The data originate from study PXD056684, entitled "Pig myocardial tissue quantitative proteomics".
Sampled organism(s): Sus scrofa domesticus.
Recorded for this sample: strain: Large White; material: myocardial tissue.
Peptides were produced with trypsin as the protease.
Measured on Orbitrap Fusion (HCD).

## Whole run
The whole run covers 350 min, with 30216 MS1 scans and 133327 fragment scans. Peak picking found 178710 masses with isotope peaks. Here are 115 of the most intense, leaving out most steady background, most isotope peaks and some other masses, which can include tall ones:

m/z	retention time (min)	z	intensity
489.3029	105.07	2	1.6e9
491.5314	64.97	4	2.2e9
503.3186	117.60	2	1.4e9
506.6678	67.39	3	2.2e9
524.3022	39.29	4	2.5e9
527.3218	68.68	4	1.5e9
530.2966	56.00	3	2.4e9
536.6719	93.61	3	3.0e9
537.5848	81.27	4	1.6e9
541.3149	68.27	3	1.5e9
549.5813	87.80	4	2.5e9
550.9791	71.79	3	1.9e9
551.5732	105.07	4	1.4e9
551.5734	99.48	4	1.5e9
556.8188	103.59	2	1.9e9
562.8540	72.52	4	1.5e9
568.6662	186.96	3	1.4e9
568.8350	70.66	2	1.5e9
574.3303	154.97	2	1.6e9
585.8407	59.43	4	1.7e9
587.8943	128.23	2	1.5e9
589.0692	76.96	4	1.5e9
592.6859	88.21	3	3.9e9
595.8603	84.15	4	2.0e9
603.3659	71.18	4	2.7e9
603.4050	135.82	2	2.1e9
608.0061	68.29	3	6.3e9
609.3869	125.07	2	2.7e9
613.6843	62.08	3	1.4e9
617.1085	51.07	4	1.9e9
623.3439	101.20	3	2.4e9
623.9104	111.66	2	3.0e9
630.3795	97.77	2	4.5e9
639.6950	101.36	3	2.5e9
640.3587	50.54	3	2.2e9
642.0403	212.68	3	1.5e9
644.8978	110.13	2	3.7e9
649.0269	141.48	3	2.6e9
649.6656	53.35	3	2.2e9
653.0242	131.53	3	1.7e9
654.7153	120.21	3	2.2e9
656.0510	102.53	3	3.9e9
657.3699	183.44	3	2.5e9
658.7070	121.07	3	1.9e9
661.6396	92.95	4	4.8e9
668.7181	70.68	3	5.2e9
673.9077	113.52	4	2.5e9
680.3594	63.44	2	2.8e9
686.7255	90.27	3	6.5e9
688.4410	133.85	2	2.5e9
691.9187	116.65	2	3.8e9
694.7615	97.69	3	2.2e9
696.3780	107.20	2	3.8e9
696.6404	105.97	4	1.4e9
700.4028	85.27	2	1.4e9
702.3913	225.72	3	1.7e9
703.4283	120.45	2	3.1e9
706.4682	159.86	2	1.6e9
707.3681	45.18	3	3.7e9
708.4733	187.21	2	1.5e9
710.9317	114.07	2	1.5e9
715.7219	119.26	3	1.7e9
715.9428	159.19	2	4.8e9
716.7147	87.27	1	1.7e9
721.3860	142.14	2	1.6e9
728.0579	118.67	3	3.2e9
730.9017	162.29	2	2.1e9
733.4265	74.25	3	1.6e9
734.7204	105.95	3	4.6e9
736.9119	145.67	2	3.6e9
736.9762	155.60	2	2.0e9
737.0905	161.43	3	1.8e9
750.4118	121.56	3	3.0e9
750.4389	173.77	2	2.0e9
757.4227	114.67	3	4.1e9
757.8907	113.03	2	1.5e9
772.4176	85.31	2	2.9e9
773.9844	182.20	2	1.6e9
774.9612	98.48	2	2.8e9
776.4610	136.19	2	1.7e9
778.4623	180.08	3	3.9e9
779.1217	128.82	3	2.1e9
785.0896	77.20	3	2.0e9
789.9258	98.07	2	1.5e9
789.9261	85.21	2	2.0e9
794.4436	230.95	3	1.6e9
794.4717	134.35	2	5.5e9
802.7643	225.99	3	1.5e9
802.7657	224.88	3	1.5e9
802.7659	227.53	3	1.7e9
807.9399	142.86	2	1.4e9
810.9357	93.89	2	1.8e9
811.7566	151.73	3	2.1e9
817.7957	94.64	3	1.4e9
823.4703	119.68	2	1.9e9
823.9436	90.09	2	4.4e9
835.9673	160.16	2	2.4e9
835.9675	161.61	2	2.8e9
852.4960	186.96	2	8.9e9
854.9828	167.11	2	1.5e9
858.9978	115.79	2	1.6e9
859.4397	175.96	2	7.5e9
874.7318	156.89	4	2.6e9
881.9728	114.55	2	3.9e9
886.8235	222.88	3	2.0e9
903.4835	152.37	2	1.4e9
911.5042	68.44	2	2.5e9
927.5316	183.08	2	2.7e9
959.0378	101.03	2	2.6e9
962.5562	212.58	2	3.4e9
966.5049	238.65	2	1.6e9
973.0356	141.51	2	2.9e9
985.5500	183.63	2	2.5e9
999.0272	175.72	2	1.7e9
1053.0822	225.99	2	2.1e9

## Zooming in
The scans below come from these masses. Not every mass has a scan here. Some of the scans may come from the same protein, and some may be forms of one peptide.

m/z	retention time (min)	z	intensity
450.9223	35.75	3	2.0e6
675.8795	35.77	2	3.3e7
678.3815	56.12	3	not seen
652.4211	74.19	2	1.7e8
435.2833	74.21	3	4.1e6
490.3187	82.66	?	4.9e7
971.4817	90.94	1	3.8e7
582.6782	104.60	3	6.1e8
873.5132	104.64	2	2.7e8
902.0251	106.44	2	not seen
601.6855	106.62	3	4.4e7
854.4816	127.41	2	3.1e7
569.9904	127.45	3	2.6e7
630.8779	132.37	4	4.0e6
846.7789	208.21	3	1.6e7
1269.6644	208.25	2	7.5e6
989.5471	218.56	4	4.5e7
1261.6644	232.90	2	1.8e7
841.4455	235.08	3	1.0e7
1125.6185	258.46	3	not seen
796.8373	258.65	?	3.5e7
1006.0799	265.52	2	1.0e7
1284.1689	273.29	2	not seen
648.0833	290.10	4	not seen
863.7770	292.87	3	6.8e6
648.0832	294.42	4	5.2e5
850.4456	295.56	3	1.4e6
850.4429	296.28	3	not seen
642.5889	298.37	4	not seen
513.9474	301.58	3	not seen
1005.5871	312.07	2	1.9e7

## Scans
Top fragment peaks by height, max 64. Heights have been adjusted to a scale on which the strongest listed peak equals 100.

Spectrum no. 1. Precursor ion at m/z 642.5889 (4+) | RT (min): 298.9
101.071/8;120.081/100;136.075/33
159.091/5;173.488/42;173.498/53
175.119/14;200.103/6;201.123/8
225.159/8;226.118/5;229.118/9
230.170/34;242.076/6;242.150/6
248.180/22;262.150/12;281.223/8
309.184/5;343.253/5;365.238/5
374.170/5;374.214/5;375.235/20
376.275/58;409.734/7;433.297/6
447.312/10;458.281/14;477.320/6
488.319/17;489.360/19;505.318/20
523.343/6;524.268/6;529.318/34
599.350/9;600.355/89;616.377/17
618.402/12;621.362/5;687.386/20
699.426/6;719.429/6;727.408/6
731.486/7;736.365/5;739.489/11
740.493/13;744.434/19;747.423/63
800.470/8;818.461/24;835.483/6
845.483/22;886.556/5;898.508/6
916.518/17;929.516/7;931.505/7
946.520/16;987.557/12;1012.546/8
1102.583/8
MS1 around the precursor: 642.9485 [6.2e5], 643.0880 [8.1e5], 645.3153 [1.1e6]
Sequence: (tmt)-EVAAFAQFGSDLDAATQQLLSR 0.99
Fragment assignments:
imm. Q	101.071
imm. F	120.081
y1	175.119
internal AQ	200.103
internal LS	201.123
internal DL	229.118
whole tag	230.170
internal QL	242.150
y2	262.150
y3	375.235
b2	458.281
y4	488.319
b3	529.318
y5-NH3	599.350
b4	600.355
y5	616.377
a5	719.429
y6-NH3	727.408
y6	744.434
b5	747.423
b6	818.461
y7	845.483
y8-H2O	898.508
y8	916.518
b7	946.520
y9	987.557
y10	1102.583

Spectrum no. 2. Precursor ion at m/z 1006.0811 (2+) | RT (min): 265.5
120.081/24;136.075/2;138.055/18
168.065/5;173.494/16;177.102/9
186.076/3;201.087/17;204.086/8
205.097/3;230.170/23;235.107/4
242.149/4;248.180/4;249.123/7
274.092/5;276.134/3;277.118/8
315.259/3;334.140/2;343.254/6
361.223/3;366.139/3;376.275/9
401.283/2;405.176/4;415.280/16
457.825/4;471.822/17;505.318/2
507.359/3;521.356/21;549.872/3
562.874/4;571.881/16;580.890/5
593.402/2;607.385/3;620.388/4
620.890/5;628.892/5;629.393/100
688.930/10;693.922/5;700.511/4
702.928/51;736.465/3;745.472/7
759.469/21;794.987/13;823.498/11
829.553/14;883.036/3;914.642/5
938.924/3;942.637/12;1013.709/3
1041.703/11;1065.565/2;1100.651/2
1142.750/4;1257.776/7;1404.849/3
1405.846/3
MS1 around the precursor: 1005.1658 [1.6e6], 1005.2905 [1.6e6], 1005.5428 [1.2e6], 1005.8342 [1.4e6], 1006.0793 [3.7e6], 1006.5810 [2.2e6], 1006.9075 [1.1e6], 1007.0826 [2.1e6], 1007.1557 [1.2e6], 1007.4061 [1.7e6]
Sequence: (tmt)-LK(tmt)EIVTN(deam)FLAGFEA 0.99
Fragment assignments:
imm. F	120.081
internal GF-CO	177.102
y2-H2O	201.087
internal GF	205.097
whole tag	230.170
internal LAG	242.149
internal FE-CO	249.123
internal AGF	276.134
internal FE	277.118
a1	315.259
internal GFE	334.140
b1	343.254
y4-H2O	405.176
b7-H2O 2+	620.388
b7-H2O 2+ isotope	620.890
b7 2+	629.393
b8-H2O 2+	693.922
b2	700.511
b8 2+	702.928
b9 2+	759.469
b10 2+	794.987
b11 2+	823.498
b3	829.553
a4	914.642
b4	942.637
a5	1013.709
b5	1041.703
b6	1142.750
b7	1257.776
b8	1404.849
b8 isotope	1405.846

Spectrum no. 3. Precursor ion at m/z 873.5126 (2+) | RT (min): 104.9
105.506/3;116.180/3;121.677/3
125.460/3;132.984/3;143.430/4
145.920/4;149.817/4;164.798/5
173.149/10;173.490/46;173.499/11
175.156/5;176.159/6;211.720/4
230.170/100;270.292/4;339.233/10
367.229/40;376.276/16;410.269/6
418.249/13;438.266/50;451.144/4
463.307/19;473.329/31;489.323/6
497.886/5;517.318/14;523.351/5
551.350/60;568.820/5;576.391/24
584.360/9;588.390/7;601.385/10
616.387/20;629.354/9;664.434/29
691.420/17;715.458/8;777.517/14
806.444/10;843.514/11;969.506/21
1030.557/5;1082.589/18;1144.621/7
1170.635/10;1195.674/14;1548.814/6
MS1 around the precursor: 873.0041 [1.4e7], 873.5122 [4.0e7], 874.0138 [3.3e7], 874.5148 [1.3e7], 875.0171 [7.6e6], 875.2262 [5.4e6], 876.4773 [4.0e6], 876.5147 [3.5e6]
Sequence: (tmt)-HALIIYDDLSK(tmt) 0.99
Fragment assignments:
whole tag	230.170
a1	339.233
b1	367.229
y1	376.276
a2	410.269
b2	438.266
y2	463.307
a3	523.351
b3	551.350
y3	576.391
b4	664.434
y4	691.420
b5	777.517
y5	806.444
y6	969.506
y7	1082.589
b8	1170.635
y8	1195.674
Further peaks fit a co-eluting peptide: (tmt)-TSVVVQWDQPK(tmt)/2 at m/z 873.00, with b2 418.249, y2 473.329, b3 517.318, y3 601.385, b4 616.387, b5 715.458, b6 843.514, y6 1030.557, b8 1144.621

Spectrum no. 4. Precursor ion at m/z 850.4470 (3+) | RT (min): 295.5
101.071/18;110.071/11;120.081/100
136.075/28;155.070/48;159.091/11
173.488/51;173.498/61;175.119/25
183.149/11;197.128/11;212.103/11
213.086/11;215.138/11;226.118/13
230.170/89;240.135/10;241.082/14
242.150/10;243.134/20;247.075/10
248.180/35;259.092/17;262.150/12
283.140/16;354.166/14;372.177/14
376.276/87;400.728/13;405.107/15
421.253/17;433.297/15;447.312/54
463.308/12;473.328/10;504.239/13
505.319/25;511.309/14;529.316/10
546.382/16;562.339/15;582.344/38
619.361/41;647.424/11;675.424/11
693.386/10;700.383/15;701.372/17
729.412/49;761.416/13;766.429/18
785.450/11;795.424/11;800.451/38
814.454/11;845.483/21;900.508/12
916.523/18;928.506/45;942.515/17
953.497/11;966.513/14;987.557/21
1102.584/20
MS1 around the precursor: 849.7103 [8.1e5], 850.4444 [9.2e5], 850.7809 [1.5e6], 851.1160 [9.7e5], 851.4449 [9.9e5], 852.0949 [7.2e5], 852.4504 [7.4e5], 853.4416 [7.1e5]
Compared with scan 1, this peptide measures about 18.01 Da lighter. The peaks in common include that scan's y1, y2, y7, y8, y9 and y10. Moved by the same mass: scan 1's b3 to 511.309, b4 to 582.344, b5 to 729.412, b6 to 800.451, b7 to 928.506.
Sequence: (tmt)-E(-h2o)VAAFAQFGSDLDAATQQLLSR 0.85
Fragment assignments:
imm. Q	101.071
imm. F	120.081
y1	175.119
whole tag	230.170
internal VAA	242.150
y2	262.150
b3	511.309
b4	582.344
b5	729.412
b6	800.451
y7	845.483
a7	900.508
y8	916.523
b7	928.506
y9	987.557
y10	1102.584

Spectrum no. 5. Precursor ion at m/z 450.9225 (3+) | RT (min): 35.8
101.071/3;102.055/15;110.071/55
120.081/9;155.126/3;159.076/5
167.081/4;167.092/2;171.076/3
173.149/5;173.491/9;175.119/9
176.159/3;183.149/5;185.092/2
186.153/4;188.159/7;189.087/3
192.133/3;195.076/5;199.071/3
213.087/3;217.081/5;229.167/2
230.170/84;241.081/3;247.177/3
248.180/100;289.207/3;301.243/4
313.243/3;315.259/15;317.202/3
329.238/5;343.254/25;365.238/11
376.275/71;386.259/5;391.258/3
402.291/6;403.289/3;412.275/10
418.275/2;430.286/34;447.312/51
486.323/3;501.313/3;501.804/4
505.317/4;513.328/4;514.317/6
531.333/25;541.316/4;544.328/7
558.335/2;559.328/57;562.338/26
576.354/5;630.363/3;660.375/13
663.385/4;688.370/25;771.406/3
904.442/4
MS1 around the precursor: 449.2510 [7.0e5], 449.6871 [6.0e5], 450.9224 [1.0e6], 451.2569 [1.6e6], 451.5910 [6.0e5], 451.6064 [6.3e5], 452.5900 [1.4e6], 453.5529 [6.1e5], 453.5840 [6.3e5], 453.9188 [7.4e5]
Sequence: (tmt)-ISEETDAK(tmt) 0.99
Fragment assignments:
imm. E	102.055
internal SE-CO	189.087
internal SE-H2O	199.071
internal SE	217.081
whole tag	230.170
a1	315.259
b1	343.254
y1	376.275
a2	402.291
b2-H2O	412.275
b2	430.286
y2	447.312
a3	531.333
b3-H2O	541.316
y3-H2O	544.328
b3	559.328
y3	562.338
a4	660.375
y4	663.385
b4	688.370
b5-H2O	771.406
b6	904.442

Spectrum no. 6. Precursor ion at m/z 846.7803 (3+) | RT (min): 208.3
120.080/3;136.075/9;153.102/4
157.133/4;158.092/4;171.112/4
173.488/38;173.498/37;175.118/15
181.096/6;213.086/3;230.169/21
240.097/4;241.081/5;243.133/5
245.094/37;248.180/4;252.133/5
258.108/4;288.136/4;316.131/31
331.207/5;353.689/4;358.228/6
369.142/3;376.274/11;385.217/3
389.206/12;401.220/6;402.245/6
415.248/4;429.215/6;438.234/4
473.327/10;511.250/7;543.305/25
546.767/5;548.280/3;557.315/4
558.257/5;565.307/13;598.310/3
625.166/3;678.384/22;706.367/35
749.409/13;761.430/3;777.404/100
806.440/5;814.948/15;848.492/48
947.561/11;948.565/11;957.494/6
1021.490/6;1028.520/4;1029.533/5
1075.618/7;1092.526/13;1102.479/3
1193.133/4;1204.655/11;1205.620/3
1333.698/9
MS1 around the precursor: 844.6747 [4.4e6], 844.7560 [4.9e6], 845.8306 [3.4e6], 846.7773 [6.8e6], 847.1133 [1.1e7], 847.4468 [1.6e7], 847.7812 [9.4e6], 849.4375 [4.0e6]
Sequence: (tmt)-QGQYAPM(ox)AIEEQVAVIYAGVR 0.99
Fragment assignments:
imm. Y	136.075
y1-NH3	158.092
internal VA	171.112
y1	175.118
whole tag	230.169
internal EQ-H2O	240.097
internal IE	243.133
internal PM(ox)	245.094
internal EQ	258.108
internal APM(ox)	316.131
y3	331.207
b1	358.228
y4-NH3	385.217
y4	402.245
b2	415.248
internal PM(ox)AI	429.215
b3	543.305
y5-NH3	548.280
internal PM(ox)AIE	558.257
y5	565.307
y6	678.384
b4	706.367
a5	749.409
b5	777.404
y8	848.492
y9	947.561
y9 isotope	948.565
b7-CH4SO	957.494
b7	1021.490
y10	1075.618
b8	1092.526
y11	1204.655
b9	1205.620
y12	1333.698

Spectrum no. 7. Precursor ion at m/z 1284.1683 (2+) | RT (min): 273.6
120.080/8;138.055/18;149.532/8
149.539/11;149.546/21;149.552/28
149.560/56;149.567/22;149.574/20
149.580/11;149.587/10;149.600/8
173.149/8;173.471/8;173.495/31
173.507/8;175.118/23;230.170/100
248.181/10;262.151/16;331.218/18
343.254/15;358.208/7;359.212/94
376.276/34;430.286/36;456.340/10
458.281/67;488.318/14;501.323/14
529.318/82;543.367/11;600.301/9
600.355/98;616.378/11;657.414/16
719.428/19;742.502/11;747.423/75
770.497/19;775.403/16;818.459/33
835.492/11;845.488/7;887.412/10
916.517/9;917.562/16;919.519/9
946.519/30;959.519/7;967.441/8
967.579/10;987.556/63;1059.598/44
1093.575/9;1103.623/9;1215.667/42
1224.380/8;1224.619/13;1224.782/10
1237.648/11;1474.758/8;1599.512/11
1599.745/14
Same neutral mass as scan 1, at another charge, but 25 min earlier. The peaks in common include scan 1's b7, y1, y2, y4, y5, y7, y8 and y9.
Sequence: (tmt)-EVAAFAQFGSDLDAATQQLLSR 0.99
Fragment assignments:
imm. F	120.080
y1	175.118
whole tag	230.170
y2	262.151
a1	331.218
y3-NH3	358.208
b1	359.212
a2	430.286
b2	458.281
y4	488.318
a3	501.323
b3	529.318
b4	600.355
y5	616.378
a5	719.428
b5	747.423
b6	818.459
y7	845.488
y8	916.517
b7	946.519
y9	987.556
y11	1215.667
b10	1237.648
y14	1474.758

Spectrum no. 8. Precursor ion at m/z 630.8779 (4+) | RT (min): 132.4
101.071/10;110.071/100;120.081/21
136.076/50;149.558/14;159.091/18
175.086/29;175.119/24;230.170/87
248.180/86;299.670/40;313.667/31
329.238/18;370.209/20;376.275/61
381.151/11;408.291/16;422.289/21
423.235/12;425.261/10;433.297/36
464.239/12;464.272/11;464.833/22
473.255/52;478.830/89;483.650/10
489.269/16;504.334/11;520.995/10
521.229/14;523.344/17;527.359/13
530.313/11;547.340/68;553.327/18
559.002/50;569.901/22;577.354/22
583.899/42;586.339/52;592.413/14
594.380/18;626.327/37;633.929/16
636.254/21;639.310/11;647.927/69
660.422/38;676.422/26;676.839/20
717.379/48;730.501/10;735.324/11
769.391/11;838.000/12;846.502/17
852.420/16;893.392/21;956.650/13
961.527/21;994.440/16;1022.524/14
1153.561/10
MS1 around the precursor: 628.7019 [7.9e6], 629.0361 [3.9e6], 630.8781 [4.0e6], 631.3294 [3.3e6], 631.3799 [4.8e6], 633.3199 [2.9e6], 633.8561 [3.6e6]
Sequence: none found

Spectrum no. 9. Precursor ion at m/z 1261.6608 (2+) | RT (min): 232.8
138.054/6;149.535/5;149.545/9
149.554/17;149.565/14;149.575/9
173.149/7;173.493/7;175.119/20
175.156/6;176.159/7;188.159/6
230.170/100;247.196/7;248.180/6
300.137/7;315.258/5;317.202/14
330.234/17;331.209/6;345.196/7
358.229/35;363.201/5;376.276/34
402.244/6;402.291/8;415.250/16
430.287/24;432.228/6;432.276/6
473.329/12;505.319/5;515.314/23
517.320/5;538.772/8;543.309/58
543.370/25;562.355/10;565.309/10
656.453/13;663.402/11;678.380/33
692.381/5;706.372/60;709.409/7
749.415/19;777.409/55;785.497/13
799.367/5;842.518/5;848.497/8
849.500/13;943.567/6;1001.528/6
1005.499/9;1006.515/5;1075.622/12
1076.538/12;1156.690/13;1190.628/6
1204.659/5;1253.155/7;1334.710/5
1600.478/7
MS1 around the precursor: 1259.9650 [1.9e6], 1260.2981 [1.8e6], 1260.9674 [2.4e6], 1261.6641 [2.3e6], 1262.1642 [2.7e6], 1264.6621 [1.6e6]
Compared with scan 6, the neutral mass is about 16.01 Da lighter. Recurring here: that scan's b5, y1, y3, y4, y5, y8, y10 and y11. Moved by the same mass: that scan's b7 to 1005.499, b8 to 1076.538.
Sequence: (tmt)-QGQYAPMAIEEQVAVIYAGVR 0.90
Fragment assignments:
y1	175.119
whole tag	230.170
internal APM	300.137
a1	330.234
y3	331.209
b1	358.229
y4	402.244
b2	415.250
a3	515.314
b3	543.309
y5	565.309
a4	678.380
b4	706.372
a5	749.415
b5	777.409
y8	848.497
b7	1005.499
y10	1075.622
b8	1076.538
y11	1204.659
precursor-NH3 2+	1253.155
Further peaks fit a co-eluting peptide: (tmt)-SLILEGTYTGTPPISVTWK(tmt)/2 at m/z 1261.22, with y1 376.276, b2 430.287, b3 543.370, y2 562.355, b4 656.453, y3 663.402, b5 785.497, b6 842.518, y5 849.500, b7 943.567, y8 1156.690

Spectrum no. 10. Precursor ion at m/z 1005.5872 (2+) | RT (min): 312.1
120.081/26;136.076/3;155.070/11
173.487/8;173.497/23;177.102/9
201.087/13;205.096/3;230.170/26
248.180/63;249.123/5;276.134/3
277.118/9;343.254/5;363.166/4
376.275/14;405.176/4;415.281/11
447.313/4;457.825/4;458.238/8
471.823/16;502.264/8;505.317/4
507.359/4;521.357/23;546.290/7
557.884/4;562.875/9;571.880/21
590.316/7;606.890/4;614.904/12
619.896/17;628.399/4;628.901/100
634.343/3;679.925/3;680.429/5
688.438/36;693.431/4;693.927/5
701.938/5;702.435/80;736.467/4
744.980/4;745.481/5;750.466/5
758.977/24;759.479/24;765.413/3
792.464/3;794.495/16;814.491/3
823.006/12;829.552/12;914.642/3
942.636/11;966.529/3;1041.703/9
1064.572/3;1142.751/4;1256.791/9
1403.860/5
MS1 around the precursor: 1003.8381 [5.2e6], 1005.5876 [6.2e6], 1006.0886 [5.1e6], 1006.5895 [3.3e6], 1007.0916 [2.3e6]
Relative to scan 2, the neutral mass is about 0.99 Da lighter. Recurring here: scan 2's b1, b3, b4, b5 and b6. Shifted by that mass, divided by the ion's charge: that scan's b7 to 1256.791, b7 2+ to 628.901, b8 to 1403.860, b8 2+ to 702.435, b9 2+ to 758.977.
Sequence: (tmt)-LK(tmt)EIVTNFLAGFEA 0.99
Fragment assignments:
imm. F	120.081
internal GF-CO	177.102
y2-H2O	201.087
internal GF	205.096
whole tag	230.170
internal FE-CO	249.123
internal AGF	276.134
internal FE	277.118
b1	343.254
internal TNF	363.166
y4-H2O	405.176
b7-H2O 2+	619.896
b7 2+	628.901
b8-H2O 2+	693.431
b8-NH3 2+	693.927
b8 2+	702.435
b9-NH3 2+	750.466
b9 2+	758.977
b9 2+ isotope	759.479
b10 2+	794.495
b11-NH3 2+	814.491
b11 2+	823.006
b3	829.552
a4	914.642
b4	942.636
b5	1041.703
b6	1142.751
b7	1256.791
b8	1403.860

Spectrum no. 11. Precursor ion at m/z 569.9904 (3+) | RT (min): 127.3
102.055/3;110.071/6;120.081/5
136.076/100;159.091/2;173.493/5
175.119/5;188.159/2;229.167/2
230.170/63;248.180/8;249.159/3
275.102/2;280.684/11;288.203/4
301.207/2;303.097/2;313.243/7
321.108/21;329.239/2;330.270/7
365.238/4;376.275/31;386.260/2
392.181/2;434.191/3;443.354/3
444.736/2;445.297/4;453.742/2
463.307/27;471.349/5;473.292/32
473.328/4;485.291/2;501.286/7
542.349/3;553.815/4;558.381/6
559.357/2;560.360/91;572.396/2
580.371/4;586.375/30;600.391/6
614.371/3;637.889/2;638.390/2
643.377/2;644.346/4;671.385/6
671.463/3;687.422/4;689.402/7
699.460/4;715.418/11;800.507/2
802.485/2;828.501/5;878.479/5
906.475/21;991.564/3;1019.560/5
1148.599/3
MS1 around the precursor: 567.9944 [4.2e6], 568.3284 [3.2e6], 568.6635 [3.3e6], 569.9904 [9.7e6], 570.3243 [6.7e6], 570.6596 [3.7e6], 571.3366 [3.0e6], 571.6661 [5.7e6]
Sequence: (tmt)-GYLDK(succ)LEPSK(tmt) 0.85
Fragment assignments:
imm. E	102.055
imm. Y	136.076
whole tag	230.170
y3 2+	280.684
y1	376.275
internal YLD	392.181
b5-H2O 2+	444.736
y2-H2O	445.297
b5 2+	453.742
y2	463.307
y3-H2O	542.349
y3	560.360
y4-H2O	671.385
y4	689.402
y5	802.485
a5	878.479
b5	906.475
a6	991.564
b6	1019.560
b7	1148.599

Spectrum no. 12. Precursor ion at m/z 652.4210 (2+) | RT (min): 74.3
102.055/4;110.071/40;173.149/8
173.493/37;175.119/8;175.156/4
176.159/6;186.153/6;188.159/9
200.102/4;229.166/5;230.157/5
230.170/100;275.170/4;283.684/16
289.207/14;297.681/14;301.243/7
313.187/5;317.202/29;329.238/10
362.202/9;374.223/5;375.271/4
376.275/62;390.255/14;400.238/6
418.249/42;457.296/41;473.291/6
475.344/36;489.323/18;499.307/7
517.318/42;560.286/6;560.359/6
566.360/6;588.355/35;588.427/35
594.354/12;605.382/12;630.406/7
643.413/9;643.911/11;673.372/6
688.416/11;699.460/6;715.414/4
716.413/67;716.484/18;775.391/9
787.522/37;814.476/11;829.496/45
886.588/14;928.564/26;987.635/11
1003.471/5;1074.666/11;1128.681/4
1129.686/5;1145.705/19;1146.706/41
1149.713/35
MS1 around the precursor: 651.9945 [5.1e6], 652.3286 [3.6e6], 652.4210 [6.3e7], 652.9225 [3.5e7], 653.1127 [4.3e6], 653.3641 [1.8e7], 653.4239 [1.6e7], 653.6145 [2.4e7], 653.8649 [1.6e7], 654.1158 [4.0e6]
Sequence: (tmt)-STVAQLVK(tmt) 0.99
Fragment assignments:
internal AQ	200.102
whole tag	230.170
a1	289.207
internal AQL	313.187
b1	317.202
y1	376.275
a2	390.255
b2-H2O	400.238
b2	418.249
y2	475.344
a3	489.323
b3-H2O	499.307
b3	517.318
a4	560.359
b4	588.355
y3	588.427
precursor-H2O 2+	643.413
precursor-NH3 2+	643.911
a5	688.416
y4-NH3	699.460
b5	716.413
y4	716.484
y5	787.522
b6	829.496
y6	886.588
b7	928.564
y7	987.635

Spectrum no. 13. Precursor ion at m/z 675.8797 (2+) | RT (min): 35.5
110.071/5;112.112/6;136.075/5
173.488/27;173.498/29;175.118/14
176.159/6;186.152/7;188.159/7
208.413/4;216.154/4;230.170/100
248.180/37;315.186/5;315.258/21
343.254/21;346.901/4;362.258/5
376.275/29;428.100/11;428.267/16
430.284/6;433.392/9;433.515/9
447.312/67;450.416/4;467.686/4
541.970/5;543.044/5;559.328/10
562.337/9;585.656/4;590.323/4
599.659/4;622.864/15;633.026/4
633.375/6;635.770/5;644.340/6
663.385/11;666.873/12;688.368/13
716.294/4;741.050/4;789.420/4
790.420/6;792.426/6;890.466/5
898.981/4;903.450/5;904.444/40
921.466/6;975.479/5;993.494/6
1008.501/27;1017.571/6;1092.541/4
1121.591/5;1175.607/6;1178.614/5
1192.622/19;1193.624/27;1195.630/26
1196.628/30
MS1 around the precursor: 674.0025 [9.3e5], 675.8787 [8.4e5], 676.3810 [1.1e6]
Same neutral mass as scan 5, at another charge and at about the same time. The peaks in common include scan 5's b2, b3, b4, b6, y1, y2, y3 and y4.
Sequence: (tmt)-ISEETDAK(tmt) 0.99
Fragment assignments:
whole tag	230.170
a1	315.258
b1	343.254
y1	376.275
b2	430.284
y2	447.312
b3	559.328
y3	562.337
y4	663.385
precursor-H2O 2+	666.873
b4	688.368
b5	789.420
y5	792.426
b6	904.444
y6	921.466
b7	975.479
y7	1008.501

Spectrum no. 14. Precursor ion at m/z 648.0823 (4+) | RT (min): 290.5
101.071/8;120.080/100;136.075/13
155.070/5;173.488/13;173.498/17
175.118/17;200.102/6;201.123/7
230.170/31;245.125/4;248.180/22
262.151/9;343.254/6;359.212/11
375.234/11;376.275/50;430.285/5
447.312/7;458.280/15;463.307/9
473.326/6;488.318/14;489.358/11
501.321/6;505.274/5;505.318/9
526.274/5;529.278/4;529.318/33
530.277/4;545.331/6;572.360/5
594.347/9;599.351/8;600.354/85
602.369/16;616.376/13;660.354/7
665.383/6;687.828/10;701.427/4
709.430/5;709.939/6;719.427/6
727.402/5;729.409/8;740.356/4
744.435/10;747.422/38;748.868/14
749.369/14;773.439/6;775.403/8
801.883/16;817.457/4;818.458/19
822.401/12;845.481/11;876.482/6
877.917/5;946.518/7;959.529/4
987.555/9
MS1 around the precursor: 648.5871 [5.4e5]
Compared with scan 1, this peptide measures about 21.97 Da heavier. Recurring here: scan 1's y1, y2, y3, y4, y5, y6, y7 and y9.
Sequence: (tmt)-EVAAFAQFGSDLDAATQQLLSR with a sodium ion in place of a proton (+21.982 Da); the site is not settled 0.90
Fragment assignments:
imm. Q	101.071
imm. F	120.080
y1	175.118
internal AQ	200.102
internal LS	201.123
whole tag	230.170
y2-NH3	245.125
y2	262.151
b1	359.212
y3	375.234
a2	430.285
b2	458.280
y4	488.318
a3	501.321
b3	529.318
a4	572.360
y5-NH3	599.351
b4	600.354
y5	616.376
a5	719.427
y6-NH3	727.402
b5-H2O	729.409
y14-NH3 2+	740.356
y6	744.435
b5	747.422
y14 2+	748.868
y14 2+ isotope	749.369
b6	818.458
y15 2+	822.401
y7	845.481
y16-NH3 2+	877.917
b7	946.518
y9	987.555

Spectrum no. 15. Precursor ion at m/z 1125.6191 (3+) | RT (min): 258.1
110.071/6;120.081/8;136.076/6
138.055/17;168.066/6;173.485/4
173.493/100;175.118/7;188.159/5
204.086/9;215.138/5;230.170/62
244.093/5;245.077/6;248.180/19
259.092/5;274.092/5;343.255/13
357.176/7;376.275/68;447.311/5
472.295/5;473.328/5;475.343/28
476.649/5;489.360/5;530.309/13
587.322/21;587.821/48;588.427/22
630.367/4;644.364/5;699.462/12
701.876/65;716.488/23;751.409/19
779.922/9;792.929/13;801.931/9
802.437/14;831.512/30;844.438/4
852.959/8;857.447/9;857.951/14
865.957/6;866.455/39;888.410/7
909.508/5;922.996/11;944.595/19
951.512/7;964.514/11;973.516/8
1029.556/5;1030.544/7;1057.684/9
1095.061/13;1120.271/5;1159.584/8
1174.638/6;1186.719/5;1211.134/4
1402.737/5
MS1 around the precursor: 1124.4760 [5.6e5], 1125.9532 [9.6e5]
Sequence: (tmt)-LEDK(tmt)DDLDVTELTNEELLDQLVK(tmt) 0.99
Fragment assignments:
internal LT	215.138
whole tag	230.170
internal NE	244.093
internal ED	245.077
internal EE	259.092
b1	343.255
internal LDQ	357.176
y1	376.275
b2	472.295
y2	475.343
b5 2+	530.309
b3	587.322
b6 2+	587.821
y3	588.427
b7 2+	644.364
y4-NH3	699.462
b8 2+	701.876
y4	716.488
b9 2+	751.409
b10-H2O 2+	792.929
b10 2+	801.931
b10 2+ isotope	802.437
y5	831.512
b11-H2O 2+	857.447
b11-NH3 2+	857.951
b11 2+	866.455
b12 2+	922.996
b13-H2O 2+	964.514
b13 2+	973.516
b14 2+	1030.544
y7	1057.684
b15 2+	1095.061
b16 2+	1159.584
b6	1174.638
y8	1186.719
b8	1402.737

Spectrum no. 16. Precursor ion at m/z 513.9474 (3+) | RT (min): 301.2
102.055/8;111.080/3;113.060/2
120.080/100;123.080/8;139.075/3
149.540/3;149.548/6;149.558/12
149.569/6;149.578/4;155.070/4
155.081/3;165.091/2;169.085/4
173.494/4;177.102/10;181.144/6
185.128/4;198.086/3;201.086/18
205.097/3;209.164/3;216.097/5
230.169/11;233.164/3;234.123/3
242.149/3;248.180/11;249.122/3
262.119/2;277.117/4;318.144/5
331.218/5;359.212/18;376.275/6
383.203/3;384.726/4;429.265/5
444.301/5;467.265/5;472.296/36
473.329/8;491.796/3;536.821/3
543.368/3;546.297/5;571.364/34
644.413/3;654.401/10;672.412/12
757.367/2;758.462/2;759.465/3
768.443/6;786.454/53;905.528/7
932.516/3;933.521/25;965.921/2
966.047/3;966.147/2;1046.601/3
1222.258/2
Compared with scan 10, this peptide measures about 470.34 Da lighter. Shifted by that mass: that scan's b3 to 359.212 (b1 here), b4 to 472.296 (b2 here), b5 to 571.364 (b3 here), b6 to 672.412 (b4 here), b7 to 786.454 (b5 here).
Sequence: (tmt)-EIVTNFLAGFEA 0.99
Fragment assignments:
imm. E	102.055
imm. F	120.080
internal GF-CO	177.102
internal LA	185.128
internal TN-H2O	198.086
y2-H2O	201.086
internal GF	205.097
internal TN	216.097
whole tag	230.169
internal NF-CO	234.123
internal LAG	242.149
internal FE-CO	249.122
internal NF	262.119
internal FE	277.117
a1	331.218
b1	359.212
a2	444.301
b2	472.296
a3	543.368
b3	571.364
a4	644.413
b4-H2O	654.401
b4	672.412
a5	758.462
b5-H2O	768.443
b5	786.454
a6	905.528
b6	933.521
b7	1046.601

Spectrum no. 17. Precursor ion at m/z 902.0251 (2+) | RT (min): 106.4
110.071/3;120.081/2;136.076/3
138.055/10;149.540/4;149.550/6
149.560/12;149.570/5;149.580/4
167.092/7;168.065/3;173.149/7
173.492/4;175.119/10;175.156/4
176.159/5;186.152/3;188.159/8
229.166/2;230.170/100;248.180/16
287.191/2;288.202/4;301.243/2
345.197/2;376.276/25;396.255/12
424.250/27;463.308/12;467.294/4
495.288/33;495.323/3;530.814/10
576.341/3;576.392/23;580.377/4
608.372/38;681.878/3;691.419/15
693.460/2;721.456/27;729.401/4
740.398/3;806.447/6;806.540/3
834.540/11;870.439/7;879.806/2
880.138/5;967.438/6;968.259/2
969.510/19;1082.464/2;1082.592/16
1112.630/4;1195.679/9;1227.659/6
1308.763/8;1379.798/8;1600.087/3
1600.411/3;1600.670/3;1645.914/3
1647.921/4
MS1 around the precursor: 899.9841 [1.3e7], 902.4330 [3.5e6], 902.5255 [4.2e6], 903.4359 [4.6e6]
Against scan 3, the neutral mass is about 57.02 Da heavier. Shared peaks include that scan's y1, y2, y3, y4, y5, y6, y7 and y8. Shifted by that mass: that scan's b1 to 424.250, b2 to 495.288, b3 to 608.372, b4 to 721.456, b5 to 834.540.
Sequence: (tmt)-H(cam)ALIIYDDLSK(tmt) 0.90
Fragment assignments:
imm. H	110.071
imm. Y	136.076
whole tag	230.170
y1	376.276
a1	396.255
b1	424.250
y2	463.308
a2	467.294
b2	495.288
y3	576.392
a3	580.377
b3	608.372
y4	691.419
a4	693.460
b4	721.456
y5	806.447
a5	806.540
b5	834.540
y6	969.510
y7	1082.592
b7	1112.630
y8	1195.679
b8	1227.659
y9	1308.763
y10	1379.798

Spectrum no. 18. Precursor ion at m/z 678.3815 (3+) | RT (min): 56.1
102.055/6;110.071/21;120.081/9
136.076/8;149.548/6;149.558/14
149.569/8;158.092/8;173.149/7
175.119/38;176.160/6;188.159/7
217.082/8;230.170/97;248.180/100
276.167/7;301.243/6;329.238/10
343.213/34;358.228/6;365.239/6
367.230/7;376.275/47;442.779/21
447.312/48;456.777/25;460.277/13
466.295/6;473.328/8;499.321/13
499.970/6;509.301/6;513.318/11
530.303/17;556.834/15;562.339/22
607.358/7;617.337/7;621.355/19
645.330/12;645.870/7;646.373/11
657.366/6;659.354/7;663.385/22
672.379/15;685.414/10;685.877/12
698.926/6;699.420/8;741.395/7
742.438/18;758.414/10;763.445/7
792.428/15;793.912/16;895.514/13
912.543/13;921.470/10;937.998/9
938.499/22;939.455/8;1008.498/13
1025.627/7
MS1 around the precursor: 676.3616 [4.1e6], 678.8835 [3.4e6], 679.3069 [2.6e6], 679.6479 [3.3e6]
Compared with scan 5, the neutral mass is about 682.38 Da heavier. The peaks in common include that scan's y1, y2, y3 and y4. Moved by the same mass: scan 5's b1 to 1025.627 (b7 here).
Sequence: (tmt)-IRADGK(ac)ISEETDAK(tmt) 0.90
Fragment assignments:
imm. E	102.055
whole tag	230.170
b4 2+	343.213
y1	376.275
y2	447.312
b6 2+	456.777
b7 2+	513.318
b8 2+	556.834
y3	562.339
b9 2+	621.355
y4	663.385
precursor-H2O 3+	672.379
b4	685.414
b10 2+	685.877
b5	742.438
y5	792.428
b12 2+	793.912
b6-NH3	895.514
b6	912.543
y6	921.470
y7	1008.498
b7	1025.627

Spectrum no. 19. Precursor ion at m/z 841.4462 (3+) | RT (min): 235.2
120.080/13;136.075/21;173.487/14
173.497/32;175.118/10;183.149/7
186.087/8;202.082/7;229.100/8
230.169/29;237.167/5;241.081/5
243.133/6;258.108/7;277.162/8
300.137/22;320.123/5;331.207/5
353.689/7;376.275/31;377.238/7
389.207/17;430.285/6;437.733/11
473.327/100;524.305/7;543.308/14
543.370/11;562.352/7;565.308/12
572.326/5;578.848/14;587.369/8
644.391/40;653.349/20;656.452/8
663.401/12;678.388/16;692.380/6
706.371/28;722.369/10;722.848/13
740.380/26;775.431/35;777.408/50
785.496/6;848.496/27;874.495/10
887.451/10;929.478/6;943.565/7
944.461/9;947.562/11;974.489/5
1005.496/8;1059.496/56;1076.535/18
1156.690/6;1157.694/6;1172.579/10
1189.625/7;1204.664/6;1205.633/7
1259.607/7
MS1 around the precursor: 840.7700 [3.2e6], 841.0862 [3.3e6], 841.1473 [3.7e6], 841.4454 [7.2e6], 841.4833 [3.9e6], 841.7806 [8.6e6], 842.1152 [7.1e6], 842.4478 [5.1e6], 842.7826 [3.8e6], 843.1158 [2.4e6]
The same neutral mass as scan 9, in a different charge state, but 2 min later. Shared peaks include scan 9's b5, b7, b8, y1, y3, y5, y8 and y11.
Sequence: (tmt)-QGQYAPMAIEEQVAVIYAGVR 0.99
Fragment assignments:
imm. Y	136.075
y1	175.118
whole tag	230.169
internal APM	300.137
y3	331.207
b3	543.308
y5	565.308
y6	678.388
b4	706.371
y20 3+	722.369
b5	777.408
y8	848.496
y9	947.562
b7	1005.496
b8	1076.535
b9	1189.625
y11	1204.664

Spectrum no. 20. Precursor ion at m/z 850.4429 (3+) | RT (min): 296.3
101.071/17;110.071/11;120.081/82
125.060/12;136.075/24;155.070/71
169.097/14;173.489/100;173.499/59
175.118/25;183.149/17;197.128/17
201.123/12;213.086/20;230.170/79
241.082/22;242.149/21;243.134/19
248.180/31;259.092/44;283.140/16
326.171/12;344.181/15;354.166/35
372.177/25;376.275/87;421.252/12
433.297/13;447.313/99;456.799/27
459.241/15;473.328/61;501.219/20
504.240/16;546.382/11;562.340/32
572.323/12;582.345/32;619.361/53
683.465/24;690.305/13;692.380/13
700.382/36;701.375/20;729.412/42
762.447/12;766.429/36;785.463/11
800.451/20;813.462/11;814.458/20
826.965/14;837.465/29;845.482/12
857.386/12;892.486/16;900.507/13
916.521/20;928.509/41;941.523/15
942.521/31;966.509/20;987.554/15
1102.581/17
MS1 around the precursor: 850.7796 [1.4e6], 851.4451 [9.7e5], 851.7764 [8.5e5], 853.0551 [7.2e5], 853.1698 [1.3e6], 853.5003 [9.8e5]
Sequence: (tmt)-E(-h2o)VAAFAQFGSDLDAATQQLLSR 0.35
Fragment assignments:
imm. Q	101.071
imm. F	120.081
y1	175.118
whole tag	230.170
b4	582.345
b5	729.412
b6	800.451
y7	845.482
a7	900.507
y8	916.521
b7	928.509
y9	987.554
y10	1102.581

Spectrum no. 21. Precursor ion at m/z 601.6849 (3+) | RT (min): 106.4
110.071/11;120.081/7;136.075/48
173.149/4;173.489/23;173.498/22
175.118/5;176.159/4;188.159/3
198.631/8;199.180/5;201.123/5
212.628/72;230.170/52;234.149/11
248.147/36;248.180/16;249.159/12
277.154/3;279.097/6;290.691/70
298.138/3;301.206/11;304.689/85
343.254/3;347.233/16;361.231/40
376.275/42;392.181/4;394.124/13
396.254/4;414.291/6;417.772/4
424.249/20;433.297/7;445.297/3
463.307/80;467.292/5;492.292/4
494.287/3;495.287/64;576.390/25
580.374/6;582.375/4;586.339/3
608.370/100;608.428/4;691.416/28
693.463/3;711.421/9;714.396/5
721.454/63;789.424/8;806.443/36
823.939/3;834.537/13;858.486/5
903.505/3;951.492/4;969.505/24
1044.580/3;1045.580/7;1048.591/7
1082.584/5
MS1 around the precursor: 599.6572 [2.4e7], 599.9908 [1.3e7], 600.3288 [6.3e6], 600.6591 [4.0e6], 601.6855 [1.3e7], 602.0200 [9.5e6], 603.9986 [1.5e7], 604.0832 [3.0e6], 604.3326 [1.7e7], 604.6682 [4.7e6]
Same neutral mass as scan 17, in a different charge state and at about the same time. The peaks in common include scan 17's b5, y1, y2, y3, y4, y5, y6 and y7.
Sequence: (tmt)-H(cam)ALIIYDDLSK(tmt) 0.90
Fragment assignments:
imm. H	110.071
imm. Y	136.075
internal LS	201.123
b1 2+	212.628
whole tag	230.170
b2 2+	248.147
internal IY-CO	249.159
internal IY	277.154
internal YD	279.097
b3 2+	304.689
b4 2+	361.231
y1	376.275
internal IYD	392.181
internal YDD	394.124
a1	396.254
b5 2+	417.772
b1	424.249
y2-H2O	445.297
y2	463.307
a2	467.292
b2	495.287
y3	576.390
a3	580.374
b3	608.370
y4	691.416
a4	693.463
b4	721.454
y5-NH3	789.424
y5	806.443
b5	834.537
y6-H2O	951.492
y6	969.505
y7	1082.584

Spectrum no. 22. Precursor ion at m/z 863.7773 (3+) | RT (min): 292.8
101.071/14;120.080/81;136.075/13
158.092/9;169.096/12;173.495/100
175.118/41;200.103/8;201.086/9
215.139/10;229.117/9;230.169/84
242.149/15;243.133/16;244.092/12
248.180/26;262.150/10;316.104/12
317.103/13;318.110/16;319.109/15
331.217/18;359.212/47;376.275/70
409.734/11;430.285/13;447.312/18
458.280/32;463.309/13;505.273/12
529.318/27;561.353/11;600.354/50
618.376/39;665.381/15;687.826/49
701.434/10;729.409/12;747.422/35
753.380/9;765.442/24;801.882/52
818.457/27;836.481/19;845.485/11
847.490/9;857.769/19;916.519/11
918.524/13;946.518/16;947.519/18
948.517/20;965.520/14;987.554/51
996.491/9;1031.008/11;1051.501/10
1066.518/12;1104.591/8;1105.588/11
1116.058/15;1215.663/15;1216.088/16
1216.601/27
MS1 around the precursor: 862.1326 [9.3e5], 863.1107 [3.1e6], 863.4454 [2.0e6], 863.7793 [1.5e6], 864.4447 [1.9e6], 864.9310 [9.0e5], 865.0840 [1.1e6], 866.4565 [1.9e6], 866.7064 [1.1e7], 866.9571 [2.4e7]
Same neutral mass as scan 14, at another charge, but 2 min later. A modification may sit on another residue here, which would move the fragments between the two sites. The peaks in common include that scan's b4, b5, b6, b7, y1, y2, y7 and y9.
Sequence: (tmt)-EVAAFAQFGSDLDAATQQLLSR plus a sodium ion in place of a proton (+21.982 Da), site not determined 0.90
Fragment assignments:
imm. Q	101.071
imm. F	120.080
y1-NH3	158.092
y1	175.118
whole tag	230.169
internal VAA	242.149
y2	262.150
a1	331.217
b1	359.212
a2	430.285
b2	458.280
b3	529.318
b4	600.354
b5-H2O	729.409
b5	747.422
b6	818.457
y7	845.485
precursor-H2O 3+	857.769
y8	916.519
a7	918.524
b7	946.518
b7 isotope	947.519
b7 2nd isotope	948.517
y9	987.554
y19 2+	1031.008
y20 2+	1066.518
y21 2+	1116.058
y11	1215.663

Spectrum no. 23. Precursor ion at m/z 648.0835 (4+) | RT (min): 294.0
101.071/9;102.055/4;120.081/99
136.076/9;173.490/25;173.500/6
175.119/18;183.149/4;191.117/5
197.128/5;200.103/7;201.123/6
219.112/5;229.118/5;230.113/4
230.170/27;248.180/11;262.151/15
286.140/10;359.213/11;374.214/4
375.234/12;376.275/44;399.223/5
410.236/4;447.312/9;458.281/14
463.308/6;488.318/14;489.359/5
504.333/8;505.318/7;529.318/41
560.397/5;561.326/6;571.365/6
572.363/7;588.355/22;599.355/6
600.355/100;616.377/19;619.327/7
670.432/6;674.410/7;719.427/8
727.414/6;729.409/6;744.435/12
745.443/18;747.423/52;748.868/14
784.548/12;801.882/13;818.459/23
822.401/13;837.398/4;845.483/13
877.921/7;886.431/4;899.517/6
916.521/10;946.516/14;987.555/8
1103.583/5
Same precursor as scan 14, but 4 min later. A modification may sit on another residue here, which would move the fragments between the two sites. Recurring here: scan 14's y3, y4, y5, y6, y7, y9, y14 2+ and y15 2+.
Sequence: (tmt)-EVAAFAQFGSDLDAATQQLLSR with a sodium ion in place of a proton (+21.982 Da); the site is not settled 0.90
Fragment assignments:
imm. Q	101.071
imm. E	102.055
imm. F	120.081
y1	175.119
internal AF-CO	191.117
internal AQ	200.103
internal LS	201.123
internal AF	219.112
internal LD	229.118
internal TQ	230.113
whole tag	230.170
y2	262.151
b1	359.213
y3	375.234
b2	458.281
y4	488.318
b3	529.318
a4	572.363
y5-NH3	599.355
b4	600.355
y5	616.377
a5	719.427
y6-NH3	727.414
b5-H2O	729.409
y6	744.435
b5	747.423
y14 2+	748.868
b6	818.459
y15 2+	822.401
y7	845.483
y16-NH3 2+	877.921
y16 2+	886.431
y8	916.521
b7	946.516
y9	987.555

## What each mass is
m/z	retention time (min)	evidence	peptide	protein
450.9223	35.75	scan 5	(tmt)-ISEETDAK(tmt)	ATP5F1A
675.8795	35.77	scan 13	(tmt)-ISEETDAK(tmt)	ATP5F1A
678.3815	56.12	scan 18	(tmt)-IRADGK(ac)ISEETDAK(tmt)	ATP5F1A
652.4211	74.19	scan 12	(tmt)-STVAQLVK(tmt)	ATP5F1A
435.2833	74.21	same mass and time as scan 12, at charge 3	(tmt)-STVAQLVK(tmt)	ATP5F1A
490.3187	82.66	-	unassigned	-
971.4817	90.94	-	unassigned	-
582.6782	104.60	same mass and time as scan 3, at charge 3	(tmt)-HALIIYDDLSK(tmt)	ATP5F1A
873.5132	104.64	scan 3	(tmt)-HALIIYDDLSK(tmt)	ATP5F1A
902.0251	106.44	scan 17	(tmt)-H(cam)ALIIYDDLSK(tmt)	ATP5F1A
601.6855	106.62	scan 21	(tmt)-H(cam)ALIIYDDLSK(tmt)	ATP5F1A
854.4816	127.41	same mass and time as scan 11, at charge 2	(tmt)-GYLDK(succ)LEPSK(tmt)	ATP5F1A
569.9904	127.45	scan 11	(tmt)-GYLDK(succ)LEPSK(tmt)	ATP5F1A
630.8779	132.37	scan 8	unassigned	-
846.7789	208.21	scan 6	(tmt)-QGQYAPM(ox)AIEEQVAVIYAGVR	ATP5F1A
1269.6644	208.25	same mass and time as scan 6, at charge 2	(tmt)-QGQYAPM(ox)AIEEQVAVIYAGVR	ATP5F1A
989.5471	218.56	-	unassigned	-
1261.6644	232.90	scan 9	(tmt)-QGQYAPMAIEEQVAVIYAGVR	ATP5F1A
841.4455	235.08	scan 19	(tmt)-QGQYAPMAIEEQVAVIYAGVR	ATP5F1A
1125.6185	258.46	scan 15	(tmt)-LEDK(tmt)DDLDVTELTNEELLDQLVK(tmt)	Lamina-associated polypeptide 2, isoforms beta/gamma (A0A4X1SNW3)
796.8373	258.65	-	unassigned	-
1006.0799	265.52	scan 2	(tmt)-LK(tmt)EIVTN(deam)FLAGFEA	ATP5F1A
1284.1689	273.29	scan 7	(tmt)-EVAAFAQFGSDLDAATQQLLSR	ATP5F1A
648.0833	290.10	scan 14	(tmt)-EVAAFAQFGSDLDAATQQLLSR, carrying a sodium ion in place of a proton (+21.982 Da) at an undetermined site	ATP5F1A
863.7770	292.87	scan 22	(tmt)-EVAAFAQFGSDLDAATQQLLSR + a sodium ion in place of a proton (+21.982 Da) (site open)	ATP5F1A
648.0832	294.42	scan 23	(tmt)-EVAAFAQFGSDLDAATQQLLSR + a sodium ion in place of a proton (+21.982 Da) (site open)	ATP5F1A
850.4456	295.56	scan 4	(tmt)-E(-h2o)VAAFAQFGSDLDAATQQLLSR	ATP5F1A
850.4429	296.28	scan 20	(tmt)-E(-h2o)VAAFAQFGSDLDAATQQLLSR (only a guess)	ATP5F1A, if the peptide is right
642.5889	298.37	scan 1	(tmt)-EVAAFAQFGSDLDAATQQLLSR	ATP5F1A
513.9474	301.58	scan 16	(tmt)-EIVTNFLAGFEA	ATP5F1A
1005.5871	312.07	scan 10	(tmt)-LK(tmt)EIVTNFLAGFEA	ATP5F1A

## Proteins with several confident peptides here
- Scans 1, 2, 3, 4, 5, 6, 7, 9, 10, 11, 12, 13, 14, 16, 17, 18, 19, 21, 22 and 23: 9 peptides of ATP synthase F(1) complex subunit alpha, mitochondrial (ATP5F1A, P80021). These scans cover residues 254-261, 306-316, 442-463, 473-503 and 526-553 of its 553 residues. Scan 20 may belong here too.